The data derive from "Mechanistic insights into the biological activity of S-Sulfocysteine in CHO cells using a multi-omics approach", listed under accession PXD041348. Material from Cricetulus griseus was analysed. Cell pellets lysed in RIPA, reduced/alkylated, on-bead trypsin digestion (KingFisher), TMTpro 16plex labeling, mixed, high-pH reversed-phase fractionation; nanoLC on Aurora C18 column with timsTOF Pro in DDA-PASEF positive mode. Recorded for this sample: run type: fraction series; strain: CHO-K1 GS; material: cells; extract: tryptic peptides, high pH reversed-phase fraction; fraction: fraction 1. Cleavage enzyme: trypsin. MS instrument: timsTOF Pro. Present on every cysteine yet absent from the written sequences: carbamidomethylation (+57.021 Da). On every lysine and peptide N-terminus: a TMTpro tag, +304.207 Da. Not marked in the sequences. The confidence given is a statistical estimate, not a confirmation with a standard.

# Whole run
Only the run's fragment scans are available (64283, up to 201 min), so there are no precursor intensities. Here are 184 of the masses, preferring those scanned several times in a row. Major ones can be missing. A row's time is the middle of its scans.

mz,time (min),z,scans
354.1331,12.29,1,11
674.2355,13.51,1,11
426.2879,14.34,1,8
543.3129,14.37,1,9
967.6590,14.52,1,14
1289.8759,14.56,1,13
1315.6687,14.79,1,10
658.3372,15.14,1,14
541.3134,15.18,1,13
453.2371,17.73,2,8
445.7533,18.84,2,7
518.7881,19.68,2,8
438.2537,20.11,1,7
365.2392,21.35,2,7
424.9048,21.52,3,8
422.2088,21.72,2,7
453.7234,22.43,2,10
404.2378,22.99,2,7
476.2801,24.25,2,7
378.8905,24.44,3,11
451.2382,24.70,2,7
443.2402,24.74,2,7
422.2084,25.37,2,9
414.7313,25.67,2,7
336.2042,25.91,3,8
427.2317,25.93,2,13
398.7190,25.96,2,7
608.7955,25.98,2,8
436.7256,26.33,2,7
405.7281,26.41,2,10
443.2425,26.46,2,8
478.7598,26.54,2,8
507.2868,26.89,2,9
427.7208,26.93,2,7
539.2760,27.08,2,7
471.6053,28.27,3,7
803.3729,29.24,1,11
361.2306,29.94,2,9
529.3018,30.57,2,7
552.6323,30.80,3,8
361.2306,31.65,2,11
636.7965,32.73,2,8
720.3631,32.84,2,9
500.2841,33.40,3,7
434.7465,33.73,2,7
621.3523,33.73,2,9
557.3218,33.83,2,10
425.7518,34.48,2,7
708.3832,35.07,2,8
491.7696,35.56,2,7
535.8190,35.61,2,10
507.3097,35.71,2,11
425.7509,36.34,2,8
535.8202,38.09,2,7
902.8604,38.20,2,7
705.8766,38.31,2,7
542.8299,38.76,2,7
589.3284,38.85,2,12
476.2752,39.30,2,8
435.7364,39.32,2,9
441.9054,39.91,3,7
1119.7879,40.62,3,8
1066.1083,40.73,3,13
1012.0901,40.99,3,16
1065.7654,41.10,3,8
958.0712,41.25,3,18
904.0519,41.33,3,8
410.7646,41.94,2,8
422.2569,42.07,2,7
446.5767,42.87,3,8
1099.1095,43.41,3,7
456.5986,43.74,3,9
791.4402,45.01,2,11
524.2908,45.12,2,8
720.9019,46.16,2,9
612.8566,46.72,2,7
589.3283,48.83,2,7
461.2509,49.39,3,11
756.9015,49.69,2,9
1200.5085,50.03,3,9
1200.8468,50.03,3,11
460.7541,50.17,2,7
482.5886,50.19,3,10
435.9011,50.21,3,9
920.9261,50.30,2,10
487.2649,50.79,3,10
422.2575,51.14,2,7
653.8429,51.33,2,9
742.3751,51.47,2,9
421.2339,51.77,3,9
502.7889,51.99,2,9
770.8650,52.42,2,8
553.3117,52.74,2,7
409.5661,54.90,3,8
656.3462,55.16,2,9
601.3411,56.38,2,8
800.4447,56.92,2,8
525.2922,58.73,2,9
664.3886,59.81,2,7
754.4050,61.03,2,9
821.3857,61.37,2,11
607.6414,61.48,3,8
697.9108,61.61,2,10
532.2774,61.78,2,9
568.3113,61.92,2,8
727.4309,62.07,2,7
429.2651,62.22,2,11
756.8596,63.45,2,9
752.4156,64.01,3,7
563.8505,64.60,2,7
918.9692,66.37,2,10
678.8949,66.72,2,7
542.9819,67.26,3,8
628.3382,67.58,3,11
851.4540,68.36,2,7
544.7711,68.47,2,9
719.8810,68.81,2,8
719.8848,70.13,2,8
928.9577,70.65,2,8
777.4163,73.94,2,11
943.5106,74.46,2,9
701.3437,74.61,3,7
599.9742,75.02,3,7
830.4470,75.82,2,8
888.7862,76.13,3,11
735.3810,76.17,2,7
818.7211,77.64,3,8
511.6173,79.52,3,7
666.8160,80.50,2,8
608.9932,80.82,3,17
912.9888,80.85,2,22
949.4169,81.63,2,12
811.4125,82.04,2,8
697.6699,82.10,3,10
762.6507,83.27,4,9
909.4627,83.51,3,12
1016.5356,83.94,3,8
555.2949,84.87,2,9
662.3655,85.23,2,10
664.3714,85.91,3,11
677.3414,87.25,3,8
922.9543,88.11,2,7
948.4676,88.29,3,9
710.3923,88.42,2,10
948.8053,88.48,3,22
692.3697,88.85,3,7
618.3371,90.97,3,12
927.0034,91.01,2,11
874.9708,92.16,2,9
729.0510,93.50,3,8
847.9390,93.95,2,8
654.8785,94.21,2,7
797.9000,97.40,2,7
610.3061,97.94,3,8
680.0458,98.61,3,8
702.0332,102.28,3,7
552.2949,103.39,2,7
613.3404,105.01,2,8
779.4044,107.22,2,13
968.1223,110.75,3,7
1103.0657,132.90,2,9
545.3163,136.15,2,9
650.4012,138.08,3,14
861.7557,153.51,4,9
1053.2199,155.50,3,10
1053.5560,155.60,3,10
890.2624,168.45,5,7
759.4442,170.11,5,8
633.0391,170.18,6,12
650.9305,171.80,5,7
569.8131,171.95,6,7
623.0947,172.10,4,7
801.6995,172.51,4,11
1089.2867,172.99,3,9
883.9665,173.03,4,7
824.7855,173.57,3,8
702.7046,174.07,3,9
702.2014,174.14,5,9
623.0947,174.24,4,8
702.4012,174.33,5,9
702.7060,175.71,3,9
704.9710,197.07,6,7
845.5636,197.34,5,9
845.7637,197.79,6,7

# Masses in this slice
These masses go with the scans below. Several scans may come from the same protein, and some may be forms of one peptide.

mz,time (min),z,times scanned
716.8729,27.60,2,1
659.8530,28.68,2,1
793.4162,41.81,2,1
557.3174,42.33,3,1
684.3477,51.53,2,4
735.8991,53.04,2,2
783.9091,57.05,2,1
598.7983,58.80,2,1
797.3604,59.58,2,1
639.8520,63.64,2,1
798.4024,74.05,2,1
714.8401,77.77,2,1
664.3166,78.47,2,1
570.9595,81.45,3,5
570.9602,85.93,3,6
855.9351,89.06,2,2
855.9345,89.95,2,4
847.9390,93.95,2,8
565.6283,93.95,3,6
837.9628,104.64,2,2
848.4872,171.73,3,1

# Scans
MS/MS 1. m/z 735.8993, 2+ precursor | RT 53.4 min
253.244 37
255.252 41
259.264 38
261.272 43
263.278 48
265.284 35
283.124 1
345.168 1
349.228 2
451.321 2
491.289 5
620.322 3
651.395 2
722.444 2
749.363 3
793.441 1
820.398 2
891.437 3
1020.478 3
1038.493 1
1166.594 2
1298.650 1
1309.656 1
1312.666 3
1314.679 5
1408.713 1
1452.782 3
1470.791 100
Interpretation: ADEEAAEK [90%]
From: Tyrosine-protein kinase BAZ1B (Baz1b, A0A8C2QBZ6)
What each peak is:
| m/z | ion |
|---|---|
| 451.321 | y1 |
| 620.322 | b3 |
| 651.395 | y3 |
| 722.444 | y4 |
| 749.363 | b4 |
| 820.398 | b5 |
| 891.437 | b6 |
| 1020.478 | b7 |
| 1470.791 | parent |

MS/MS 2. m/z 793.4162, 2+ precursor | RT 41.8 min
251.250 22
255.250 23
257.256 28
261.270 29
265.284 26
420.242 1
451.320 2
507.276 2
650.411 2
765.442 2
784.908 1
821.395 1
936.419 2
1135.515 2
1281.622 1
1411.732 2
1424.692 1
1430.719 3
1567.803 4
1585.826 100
Interpretation: DSAQDDQAK [90%]
From: Protein flightless-1 homolog (Flii, A0A9J7GCW7)
What each peak is:
| m/z | ion |
|---|---|
| 420.242 | b1 |
| 451.320 | y1 |
| 507.276 | b2 |
| 650.411 | y3 |
| 765.442 | y4 |
| 784.908 | parent-NH3^2 |
| 821.395 | b5 |
| 936.419 | b6 |
| 1135.515 | b8 |
| 1585.826 | parent |

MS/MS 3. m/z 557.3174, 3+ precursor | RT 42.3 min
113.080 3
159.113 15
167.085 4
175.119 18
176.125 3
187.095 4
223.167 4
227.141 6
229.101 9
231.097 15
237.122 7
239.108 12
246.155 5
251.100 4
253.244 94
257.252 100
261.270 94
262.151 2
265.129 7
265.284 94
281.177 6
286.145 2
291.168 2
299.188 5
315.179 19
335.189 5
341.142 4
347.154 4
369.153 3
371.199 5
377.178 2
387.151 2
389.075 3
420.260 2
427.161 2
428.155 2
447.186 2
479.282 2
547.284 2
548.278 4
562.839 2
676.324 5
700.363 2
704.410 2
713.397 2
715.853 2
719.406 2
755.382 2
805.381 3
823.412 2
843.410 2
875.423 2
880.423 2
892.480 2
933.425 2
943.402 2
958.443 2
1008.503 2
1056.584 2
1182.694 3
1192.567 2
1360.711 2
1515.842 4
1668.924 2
Interpretation: KQEESVDAR [90%]
From: Protein flightless-1 homolog (Flii, A0A9J7GCW7)
What each peak is:
| m/z | ion |
|---|---|
| 175.119 | y1 |
| 246.155 | y2 |
| 547.284 | y5 |
| 676.324 | y6 |
| 933.425 | y8 |

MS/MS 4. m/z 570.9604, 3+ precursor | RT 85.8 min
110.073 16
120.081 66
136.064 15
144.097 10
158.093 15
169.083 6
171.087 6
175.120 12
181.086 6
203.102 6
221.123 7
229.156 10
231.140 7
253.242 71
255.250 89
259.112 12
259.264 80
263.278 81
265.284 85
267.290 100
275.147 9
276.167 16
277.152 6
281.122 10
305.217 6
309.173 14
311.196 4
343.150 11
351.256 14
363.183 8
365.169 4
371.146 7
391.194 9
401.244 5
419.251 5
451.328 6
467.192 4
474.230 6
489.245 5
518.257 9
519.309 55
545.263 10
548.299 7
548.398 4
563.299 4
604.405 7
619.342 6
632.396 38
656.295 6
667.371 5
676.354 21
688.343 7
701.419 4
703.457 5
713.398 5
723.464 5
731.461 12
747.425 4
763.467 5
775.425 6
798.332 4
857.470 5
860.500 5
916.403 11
Interpretation: VDIVENQAM[+15.9949]DTR [99%]
From: Glutathione S-transferase Mu 4 (H671_1g2857, A0A061IJC4)
What each peak is:
| m/z | ion |
|---|---|
| 158.093 | y1-NH3 |
| 175.120 | y1 |
| 276.167 | y2 |
| 305.217 | cleaved tag |
| 391.194 | y3 |
| 474.230 | y4-CH4SO |
| 519.309 | b2 |
| 604.405 | a3 |
| 632.396 | b3 |
| 731.461 | b4 |
| 860.500 | b5 |

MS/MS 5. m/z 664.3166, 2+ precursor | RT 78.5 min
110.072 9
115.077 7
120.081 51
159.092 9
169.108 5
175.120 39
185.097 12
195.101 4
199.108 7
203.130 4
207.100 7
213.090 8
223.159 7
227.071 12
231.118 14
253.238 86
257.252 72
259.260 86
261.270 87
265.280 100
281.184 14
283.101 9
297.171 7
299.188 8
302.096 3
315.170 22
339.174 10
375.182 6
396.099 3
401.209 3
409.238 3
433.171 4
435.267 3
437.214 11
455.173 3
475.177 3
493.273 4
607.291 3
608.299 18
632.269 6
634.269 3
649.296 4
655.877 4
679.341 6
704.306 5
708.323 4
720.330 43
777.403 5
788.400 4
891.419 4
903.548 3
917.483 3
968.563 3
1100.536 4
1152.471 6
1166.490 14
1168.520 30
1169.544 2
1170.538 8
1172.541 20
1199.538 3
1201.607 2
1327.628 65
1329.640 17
Interpretation: MGDAPDFDR [98%]
From: Glutathione S-transferase Mu 4 (H671_1g2857, A0A061IJC4)
What each peak is:
| m/z | ion |
|---|---|
| 120.081 | imm. F |
| 175.120 | y1 |
| 437.214 | y3 |
| 493.273 | b2 |
| 608.299 | b3 |
| 632.269 | y5-NH3 |
| 649.296 | y5 |
| 679.341 | b4 |
| 720.330 | y6 |
| 891.419 | b6 |
| 1327.628 | parent |

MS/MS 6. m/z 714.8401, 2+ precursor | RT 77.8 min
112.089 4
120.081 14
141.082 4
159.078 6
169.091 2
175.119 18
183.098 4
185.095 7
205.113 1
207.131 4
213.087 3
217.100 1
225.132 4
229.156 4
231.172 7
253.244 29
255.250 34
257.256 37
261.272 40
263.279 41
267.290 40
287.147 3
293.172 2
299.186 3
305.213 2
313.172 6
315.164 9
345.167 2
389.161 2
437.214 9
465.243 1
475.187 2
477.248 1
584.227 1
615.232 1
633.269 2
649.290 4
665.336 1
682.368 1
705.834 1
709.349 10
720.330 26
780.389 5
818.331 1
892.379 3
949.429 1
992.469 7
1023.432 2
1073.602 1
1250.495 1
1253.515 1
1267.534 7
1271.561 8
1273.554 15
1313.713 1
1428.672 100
Against scan 5, this peptide measures about 101.05 Da heavier. Recurring here: that scan's y1, y3, y5 and y6. Shifted by that mass: that scan's b3 to 709.349 (b4 here), b4 to 780.389 (b5 here), b6 to 992.469 (b7 here).
Interpretation: TMGDAPDFDR [99%]
From: Glutathione S-transferase Mu 4 (H671_1g2857, A0A061IJC4)
What each peak is:
| m/z | ion |
|---|---|
| 120.081 | imm. F |
| 175.119 | y1 |
| 305.213 | cleaved tag |
| 437.214 | y3 |
| 649.290 | y5 |
| 705.834 | parent-H2O^2 |
| 709.349 | b4 |
| 720.330 | y6 |
| 780.389 | b5 |
| 818.331 | y7-NH3 |
| 892.379 | y8 |
| 992.469 | b7 |
| 1428.672 | parent |

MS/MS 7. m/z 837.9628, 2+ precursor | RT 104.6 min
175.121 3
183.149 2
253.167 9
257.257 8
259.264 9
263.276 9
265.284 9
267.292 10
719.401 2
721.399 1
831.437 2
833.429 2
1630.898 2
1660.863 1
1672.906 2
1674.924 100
Interpretation: SEVTPTPLEELR [60%]
From: 1-phosphatidylinositol 4,5-bisphosphate phosphodiesterase (Plcb3, A0A8C2MC97), if the peptide is right
What each peak is:
| m/z | ion |
|---|---|
| 175.121 | y1 |
| 721.399 | b4 |
| 1674.924 | parent |

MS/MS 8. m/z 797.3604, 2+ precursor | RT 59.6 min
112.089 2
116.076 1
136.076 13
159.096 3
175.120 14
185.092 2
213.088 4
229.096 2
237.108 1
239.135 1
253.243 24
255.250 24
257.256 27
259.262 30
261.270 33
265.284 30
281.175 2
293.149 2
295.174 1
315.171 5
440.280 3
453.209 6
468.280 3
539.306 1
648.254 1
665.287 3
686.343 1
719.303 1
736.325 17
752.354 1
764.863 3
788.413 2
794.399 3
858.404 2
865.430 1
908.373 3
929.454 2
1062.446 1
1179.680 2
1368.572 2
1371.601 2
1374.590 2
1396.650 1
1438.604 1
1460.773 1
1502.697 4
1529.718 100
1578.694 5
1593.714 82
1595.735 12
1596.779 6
Interpretation: YAM[+15.9949]GDAPDYDR [90%]
From: a variant or close relative of Glutathione S-transferase Mu 4 (H671_1g2857, A0A061IJC4)
What each peak is:
| m/z | ion |
|---|---|
| 136.076 | imm. Y |
| 175.120 | y1 |
| 440.280 | a1 |
| 453.209 | y3 |
| 468.280 | b1 |
| 539.306 | b2 |
| 648.254 | y5-NH3 |
| 665.287 | y5 |
| 686.343 | b3 |
| 719.303 | y6-NH3 |
| 736.325 | y6 |
| 794.399 | b5-CH4SO |
| 858.404 | b5 |
| 908.373 | y8 |
| 929.454 | b6 |
| 1062.446 | y10-CH4SO |
| 1593.714 | parent |

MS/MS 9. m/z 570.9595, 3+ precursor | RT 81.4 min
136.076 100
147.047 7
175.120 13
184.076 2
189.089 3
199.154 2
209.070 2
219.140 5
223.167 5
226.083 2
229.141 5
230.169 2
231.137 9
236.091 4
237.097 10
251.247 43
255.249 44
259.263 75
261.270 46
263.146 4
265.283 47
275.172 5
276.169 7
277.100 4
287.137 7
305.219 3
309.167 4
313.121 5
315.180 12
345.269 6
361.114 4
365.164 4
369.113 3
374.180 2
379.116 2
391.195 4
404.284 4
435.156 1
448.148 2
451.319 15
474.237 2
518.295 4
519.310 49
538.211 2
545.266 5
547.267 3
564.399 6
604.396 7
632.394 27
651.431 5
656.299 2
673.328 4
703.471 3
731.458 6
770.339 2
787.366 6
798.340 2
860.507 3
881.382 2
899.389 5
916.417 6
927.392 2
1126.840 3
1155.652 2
The same precursor as scan 4, but 4 min earlier. The peaks in common include that scan's b2, b3, b4, b5, y1, y2 and y3.
Interpretation: VDIVENQAM[+15.9949]DTR [99%]
From: Glutathione S-transferase Mu 4 (H671_1g2857, A0A061IJC4)
What each peak is:
| m/z | ion |
|---|---|
| 175.120 | y1 |
| 276.169 | y2 |
| 391.195 | y3 |
| 404.284 | b1 |
| 519.310 | b2 |
| 545.266 | y5-CH4SO |
| 604.396 | a3 |
| 632.394 | b3 |
| 673.328 | y6-CH4SO |
| 703.471 | a4 |
| 731.458 | b4 |
| 787.366 | y7-CH4SO |
| 860.507 | b5 |
| 916.417 | y8-CH4SO |
| 1155.652 | b8-H2O |

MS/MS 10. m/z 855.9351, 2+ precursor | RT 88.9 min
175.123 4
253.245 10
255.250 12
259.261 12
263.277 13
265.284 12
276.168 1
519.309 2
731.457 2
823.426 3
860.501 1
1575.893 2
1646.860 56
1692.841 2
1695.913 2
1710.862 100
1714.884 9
The same neutral mass as scan 9, in a different charge state, but 7 min later. Shared peaks include scan 9's b2, b4, b5 and y2.
Interpretation: VDIVENQAM[+15.9949]DTR [90%]
From: Glutathione S-transferase Mu 4 (H671_1g2857, A0A061IJC4)
What each peak is:
| m/z | ion |
|---|---|
| 276.168 | y2 |
| 519.309 | b2 |
| 731.457 | b4 |
| 860.501 | b5 |
| 1710.862 | parent |

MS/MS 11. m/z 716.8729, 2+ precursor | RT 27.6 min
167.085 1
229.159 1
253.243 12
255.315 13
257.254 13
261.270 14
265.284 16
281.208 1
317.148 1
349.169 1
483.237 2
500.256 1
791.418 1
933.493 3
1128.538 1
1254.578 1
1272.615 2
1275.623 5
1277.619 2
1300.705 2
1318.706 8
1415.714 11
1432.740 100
Interpretation: AASEQAAPNRN [80%]
From: Lipase maturation factor (Lmf2, A0A8C2MQ27), if the peptide is right
What each peak is:
| m/z | ion |
|---|---|
| 483.237 | y4-NH3 |
| 500.256 | y4 |
| 791.418 | b5 |
| 933.493 | b7 |
| 1300.705 | b10 |
| 1432.740 | parent |

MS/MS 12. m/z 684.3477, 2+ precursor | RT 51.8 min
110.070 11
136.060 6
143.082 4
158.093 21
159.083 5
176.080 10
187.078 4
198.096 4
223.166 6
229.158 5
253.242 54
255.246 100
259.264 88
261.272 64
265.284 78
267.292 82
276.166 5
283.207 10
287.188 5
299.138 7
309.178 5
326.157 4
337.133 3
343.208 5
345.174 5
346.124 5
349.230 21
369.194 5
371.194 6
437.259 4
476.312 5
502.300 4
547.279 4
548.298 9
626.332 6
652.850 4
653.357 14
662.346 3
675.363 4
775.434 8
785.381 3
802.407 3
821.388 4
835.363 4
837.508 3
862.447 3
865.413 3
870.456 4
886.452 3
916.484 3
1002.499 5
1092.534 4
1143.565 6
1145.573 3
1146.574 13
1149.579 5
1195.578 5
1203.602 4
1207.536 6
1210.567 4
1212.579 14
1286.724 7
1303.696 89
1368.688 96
Interpretation: not identified

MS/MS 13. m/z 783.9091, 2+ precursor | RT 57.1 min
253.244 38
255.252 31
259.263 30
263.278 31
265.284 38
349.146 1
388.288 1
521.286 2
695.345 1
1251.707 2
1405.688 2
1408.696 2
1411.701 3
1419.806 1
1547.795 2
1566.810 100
Interpretation: TDSSYEEK [45%]
From: Glutathione S-transferase Mu 4 (H671_1g2857, A0A061IJC4), if the peptide is right
What each peak is:
| m/z | ion |
|---|---|
| 521.286 | b2 |
| 695.345 | b4 |
| 1566.810 | parent |

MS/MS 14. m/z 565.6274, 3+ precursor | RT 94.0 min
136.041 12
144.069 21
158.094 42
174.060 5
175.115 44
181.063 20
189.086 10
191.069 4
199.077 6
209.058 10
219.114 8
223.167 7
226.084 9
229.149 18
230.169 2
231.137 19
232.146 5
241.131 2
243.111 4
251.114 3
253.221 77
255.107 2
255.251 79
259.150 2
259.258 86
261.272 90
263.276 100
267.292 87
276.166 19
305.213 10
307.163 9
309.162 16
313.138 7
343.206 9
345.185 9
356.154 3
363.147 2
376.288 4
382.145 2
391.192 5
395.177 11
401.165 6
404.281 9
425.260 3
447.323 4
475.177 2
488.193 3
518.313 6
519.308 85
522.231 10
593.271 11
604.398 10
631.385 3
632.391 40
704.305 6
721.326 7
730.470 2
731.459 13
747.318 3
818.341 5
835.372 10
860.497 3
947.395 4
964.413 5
Relative to scan 10, the neutral mass is about 16.00 Da lighter. Shared peaks include that scan's b2, b4, b5 and y2.
Interpretation: VDIVENQAMDTR [99%]
From: Glutathione S-transferase Mu 4 (H671_1g2857, A0A061IJC4)
What each peak is:
| m/z | ion |
|---|---|
| 158.094 | y1-NH3 |
| 276.166 | y2 |
| 305.213 | cleaved tag |
| 376.288 | a1 |
| 391.192 | y3 |
| 404.281 | b1 |
| 519.308 | b2 |
| 522.231 | y4 |
| 593.271 | y5 |
| 604.398 | a3 |
| 632.391 | b3 |
| 704.305 | y6-NH3 |
| 721.326 | y6 |
| 731.459 | b4 |
| 818.341 | y7-NH3 |
| 835.372 | y7 |
| 860.497 | b5 |
| 964.413 | y8 |

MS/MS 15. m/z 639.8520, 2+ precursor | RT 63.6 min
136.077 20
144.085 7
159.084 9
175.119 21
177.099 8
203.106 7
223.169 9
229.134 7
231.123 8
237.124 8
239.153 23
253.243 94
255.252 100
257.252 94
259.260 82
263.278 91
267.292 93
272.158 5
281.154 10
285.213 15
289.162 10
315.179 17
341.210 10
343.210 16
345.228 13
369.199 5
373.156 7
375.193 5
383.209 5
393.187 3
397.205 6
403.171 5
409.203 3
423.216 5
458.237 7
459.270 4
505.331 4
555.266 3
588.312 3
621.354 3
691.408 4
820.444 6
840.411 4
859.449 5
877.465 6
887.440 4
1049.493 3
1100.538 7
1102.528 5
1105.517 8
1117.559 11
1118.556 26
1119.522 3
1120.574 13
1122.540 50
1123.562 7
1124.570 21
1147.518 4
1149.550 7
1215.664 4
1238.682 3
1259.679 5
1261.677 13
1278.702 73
Interpretation: SLGEEGLNR [90%]
From: 1-phosphatidylinositol 4,5-bisphosphate phosphodiesterase (Plcb3, A0A8C2MC97)
What each peak is:
| m/z | ion |
|---|---|
| 175.119 | y1 |
| 289.162 | y2 |
| 459.270 | y4 |
| 505.331 | b2 |
| 588.312 | y5 |
| 691.408 | b4 |
| 820.444 | b5 |
| 859.449 | b6-H2O |
| 877.465 | b6 |
| 1278.702 | parent |

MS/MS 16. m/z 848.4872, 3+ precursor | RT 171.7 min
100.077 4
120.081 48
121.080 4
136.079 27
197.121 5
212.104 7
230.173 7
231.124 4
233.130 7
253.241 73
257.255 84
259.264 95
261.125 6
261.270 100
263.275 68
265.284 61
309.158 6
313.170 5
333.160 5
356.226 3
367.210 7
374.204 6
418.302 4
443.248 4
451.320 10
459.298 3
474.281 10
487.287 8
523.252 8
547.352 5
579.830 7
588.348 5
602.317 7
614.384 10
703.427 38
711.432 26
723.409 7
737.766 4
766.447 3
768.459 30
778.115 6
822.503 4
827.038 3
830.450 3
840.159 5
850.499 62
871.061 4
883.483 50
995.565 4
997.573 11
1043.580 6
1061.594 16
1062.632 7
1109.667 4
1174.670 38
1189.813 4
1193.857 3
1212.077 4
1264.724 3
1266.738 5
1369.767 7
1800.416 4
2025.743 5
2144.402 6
Interpretation: LGLDFPNLPYLIDGPYK [99%]
From: a variant or close relative of Glutathione S-transferase Mu 4 (H671_1g2857, A0A061IJC4)
What each peak is:
| m/z | ion |
|---|---|
| 120.081 | imm. F |
| 356.226 | y3^2 |
| 418.302 | b1 |
| 451.320 | y1 |
| 602.317 | int(PYLID) |
| 614.384 | y2 |
| 703.427 | b4 |
| 711.432 | y3 |
| 768.459 | y4 |
| 822.503 | a5 |
| 850.499 | b5 |
| 883.483 | y5 |
| 1043.580 | b7-H2O |
| 1061.594 | b7 |
| 1109.667 | y7 |
| 1174.670 | b8 |
| 1369.767 | y9 |

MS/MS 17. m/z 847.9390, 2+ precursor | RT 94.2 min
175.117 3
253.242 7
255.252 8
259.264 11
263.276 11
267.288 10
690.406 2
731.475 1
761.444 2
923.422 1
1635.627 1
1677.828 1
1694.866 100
Interpretation: VDIVENQAMDTR [60%]
From: Glutathione S-transferase Mu 4 (H671_1g2857, A0A061IJC4), if the peptide is right
What each peak is:
| m/z | ion |
|---|---|
| 175.117 | y1 |
| 731.475 | b4 |
| 1694.866 | parent |

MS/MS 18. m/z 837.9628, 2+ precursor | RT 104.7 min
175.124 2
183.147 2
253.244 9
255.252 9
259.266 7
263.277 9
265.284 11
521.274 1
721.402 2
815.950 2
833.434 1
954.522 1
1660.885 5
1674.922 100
Interpretation: SEVTPTPLEELR [60%]
From: 1-phosphatidylinositol 4,5-bisphosphate phosphodiesterase (Plcb3, A0A8C2MC97), if the peptide is right
What each peak is:
| m/z | ion |
|---|---|
| 721.402 | b4 |
| 954.522 | y8 |
| 1674.922 | parent |

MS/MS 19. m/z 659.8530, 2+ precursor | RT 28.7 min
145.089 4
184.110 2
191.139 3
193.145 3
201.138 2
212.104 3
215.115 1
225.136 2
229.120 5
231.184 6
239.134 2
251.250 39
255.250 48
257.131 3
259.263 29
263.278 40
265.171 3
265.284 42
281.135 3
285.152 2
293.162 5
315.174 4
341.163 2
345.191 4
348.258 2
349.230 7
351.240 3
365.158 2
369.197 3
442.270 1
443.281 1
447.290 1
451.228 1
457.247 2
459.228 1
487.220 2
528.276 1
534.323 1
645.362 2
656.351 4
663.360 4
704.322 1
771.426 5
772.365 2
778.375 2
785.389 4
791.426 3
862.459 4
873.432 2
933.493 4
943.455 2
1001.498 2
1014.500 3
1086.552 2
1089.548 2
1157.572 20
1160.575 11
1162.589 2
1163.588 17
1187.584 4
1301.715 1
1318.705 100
Interpretation: AASEQAAPNR [90%]
From: Lipase maturation factor (Lmf2, A0A8C2MQ27)
What each peak is:
| m/z | ion |
|---|---|
| 348.258 | a1 |
| 447.290 | b2 |
| 457.247 | y4 |
| 534.323 | b3 |
| 645.362 | b4-H2O |
| 656.351 | y6 |
| 663.360 | b4 |
| 785.389 | y7 |
| 791.426 | b5 |
| 862.459 | b6 |
| 933.493 | b7 |
| 943.455 | y9 |
| 1318.705 | parent |

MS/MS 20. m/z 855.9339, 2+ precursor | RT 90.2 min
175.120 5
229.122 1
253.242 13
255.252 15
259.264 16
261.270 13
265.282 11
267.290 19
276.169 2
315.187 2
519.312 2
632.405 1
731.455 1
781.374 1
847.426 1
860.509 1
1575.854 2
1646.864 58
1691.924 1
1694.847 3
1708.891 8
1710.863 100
The same precursor as scan 10. The peaks in common include that scan's b2, b5 and y2.
Interpretation: VDIVENQAM[+15.9949]DTR [90%]
From: Glutathione S-transferase Mu 4 (H671_1g2857, A0A061IJC4)
What each peak is:
| m/z | ion |
|---|---|
| 175.120 | y1 |
| 276.169 | y2 |
| 519.312 | b2 |
| 632.405 | b3 |
| 847.426 | parent-NH3^2 |
| 860.509 | b5 |

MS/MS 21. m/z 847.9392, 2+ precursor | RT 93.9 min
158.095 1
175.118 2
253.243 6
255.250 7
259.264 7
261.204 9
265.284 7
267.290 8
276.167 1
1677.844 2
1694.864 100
Interpretation: VDIVENQAMDTR [60%]
From: Glutathione S-transferase Mu 4 (H671_1g2857, A0A061IJC4), if the peptide is right
What each peak is:
| m/z | ion |
|---|---|
| 158.095 | y1-NH3 |
| 175.118 | y1 |
| 276.167 | y2 |
| 1694.864 | parent |

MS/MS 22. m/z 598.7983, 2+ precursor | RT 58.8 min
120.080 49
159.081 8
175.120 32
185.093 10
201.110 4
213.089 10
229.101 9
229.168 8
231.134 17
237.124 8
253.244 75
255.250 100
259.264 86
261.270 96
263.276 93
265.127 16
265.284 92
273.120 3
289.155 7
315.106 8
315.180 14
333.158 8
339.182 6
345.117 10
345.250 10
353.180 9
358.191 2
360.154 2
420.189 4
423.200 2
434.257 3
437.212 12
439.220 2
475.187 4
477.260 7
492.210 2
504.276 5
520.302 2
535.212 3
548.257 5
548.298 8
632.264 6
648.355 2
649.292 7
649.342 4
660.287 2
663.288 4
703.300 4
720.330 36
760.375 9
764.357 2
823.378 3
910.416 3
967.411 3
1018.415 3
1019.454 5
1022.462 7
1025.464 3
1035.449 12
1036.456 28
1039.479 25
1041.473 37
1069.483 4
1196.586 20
Compared with scan 5, the neutral mass is about 131.04 Da lighter. Shared peaks include scan 5's y1, y3, y5 and y6. Shifted by that mass: that scan's b3 to 477.260 (b2 here), b4 to 548.298 (b3 here), b6 to 760.375 (b5 here).
Interpretation: GDAPDFDR [95%]
From: Glutathione S-transferase Mu 4 (H671_1g2857, A0A061IJC4)
What each peak is:
| m/z | ion |
|---|---|
| 120.080 | imm. F |
| 175.120 | y1 |
| 273.120 | y2-NH3 |
| 420.189 | y3-NH3 |
| 437.212 | y3 |
| 477.260 | b2 |
| 520.302 | a3 |
| 535.212 | y4-NH3 |
| 548.298 | b3 |
| 632.264 | y5-NH3 |
| 649.292 | y5 |
| 703.300 | y6-NH3 |
| 720.330 | y6 |
| 760.375 | b5 |
| 1022.462 | b7 |
| 1196.586 | parent |
Looks chimeric with: EMEESIR (2+, m/z 599.31): y4 504.276, y6 764.357, b4 823.378, b5 910.416

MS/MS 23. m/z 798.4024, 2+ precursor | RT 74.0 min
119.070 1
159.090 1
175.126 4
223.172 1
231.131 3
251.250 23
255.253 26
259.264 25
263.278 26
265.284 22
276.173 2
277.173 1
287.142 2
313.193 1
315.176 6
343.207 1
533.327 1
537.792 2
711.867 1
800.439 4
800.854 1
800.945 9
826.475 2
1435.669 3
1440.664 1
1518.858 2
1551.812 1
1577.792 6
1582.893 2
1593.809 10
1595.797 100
Interpretation: DIVENQAMDTR [50%]
From: Glutathione S-transferase Mu 4 (H671_1g2857, A0A061IJC4), if the peptide is right
What each peak is:
| m/z | ion |
|---|---|
| 533.327 | b2 |
| 1595.797 | parent |

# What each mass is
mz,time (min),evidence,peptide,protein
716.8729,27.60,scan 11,AASEQAAPNRN (uncertain),"Lmf2, if the peptide is right"
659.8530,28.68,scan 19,AASEQAAPNR,Lmf2
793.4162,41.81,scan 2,DSAQDDQAK,Flii
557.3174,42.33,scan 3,KQEESVDAR,Flii
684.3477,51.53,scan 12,not assigned,-
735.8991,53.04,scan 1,ADEEAAEK,Baz1b
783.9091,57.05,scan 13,TDSSYEEK (only a guess),"Glutathione S-transferase Mu 4 (A0A061IJC4), if the peptide is right"
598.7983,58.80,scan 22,GDAPDFDR,Glutathione S-transferase Mu 4 (A0A061IJC4)
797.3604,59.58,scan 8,YAM[+15.9949]GDAPDYDR,a variant or close relative of Glutathione S-transferase Mu 4 (A0A061IJC4)
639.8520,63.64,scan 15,SLGEEGLNR,Plcb3
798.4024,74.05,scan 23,DIVENQAMDTR (uncertain),"Glutathione S-transferase Mu 4 (A0A061IJC4), if the peptide is right"
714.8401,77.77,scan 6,TMGDAPDFDR,Glutathione S-transferase Mu 4 (A0A061IJC4)
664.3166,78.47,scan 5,MGDAPDFDR,Glutathione S-transferase Mu 4 (A0A061IJC4)
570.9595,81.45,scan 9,VDIVENQAM[+15.9949]DTR,Glutathione S-transferase Mu 4 (A0A061IJC4)
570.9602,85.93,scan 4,VDIVENQAM[+15.9949]DTR,Glutathione S-transferase Mu 4 (A0A061IJC4)
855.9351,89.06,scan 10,VDIVENQAM[+15.9949]DTR,Glutathione S-transferase Mu 4 (A0A061IJC4)
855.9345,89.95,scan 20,VDIVENQAM[+15.9949]DTR,Glutathione S-transferase Mu 4 (A0A061IJC4)
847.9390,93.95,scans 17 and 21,VDIVENQAMDTR (uncertain),"Glutathione S-transferase Mu 4 (A0A061IJC4), if the peptide is right"
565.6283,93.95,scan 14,VDIVENQAMDTR,Glutathione S-transferase Mu 4 (A0A061IJC4)
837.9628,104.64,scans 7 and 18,SEVTPTPLEELR (uncertain),"Plcb3, if the peptide is right"
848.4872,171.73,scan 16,LGLDFPNLPYLIDGPYK,a variant or close relative of Glutathione S-transferase Mu 4 (A0A061IJC4)

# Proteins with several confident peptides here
- Scans 2 and 3: 2 peptides of Protein flightless-1 homolog (Flii, A0A9J7GCW7). These scans cover residues 435-443 and 459-467 of its 1271 residues.
- Scans 4, 5, 6, 8, 9, 10, 14, 16, 20 and 22: 6 peptides of Glutathione S-transferase Mu 4 (H671_1g2857, A0A061IJC4) or of its close relatives. Scans 13, 17, 21 and 23 may belong here too.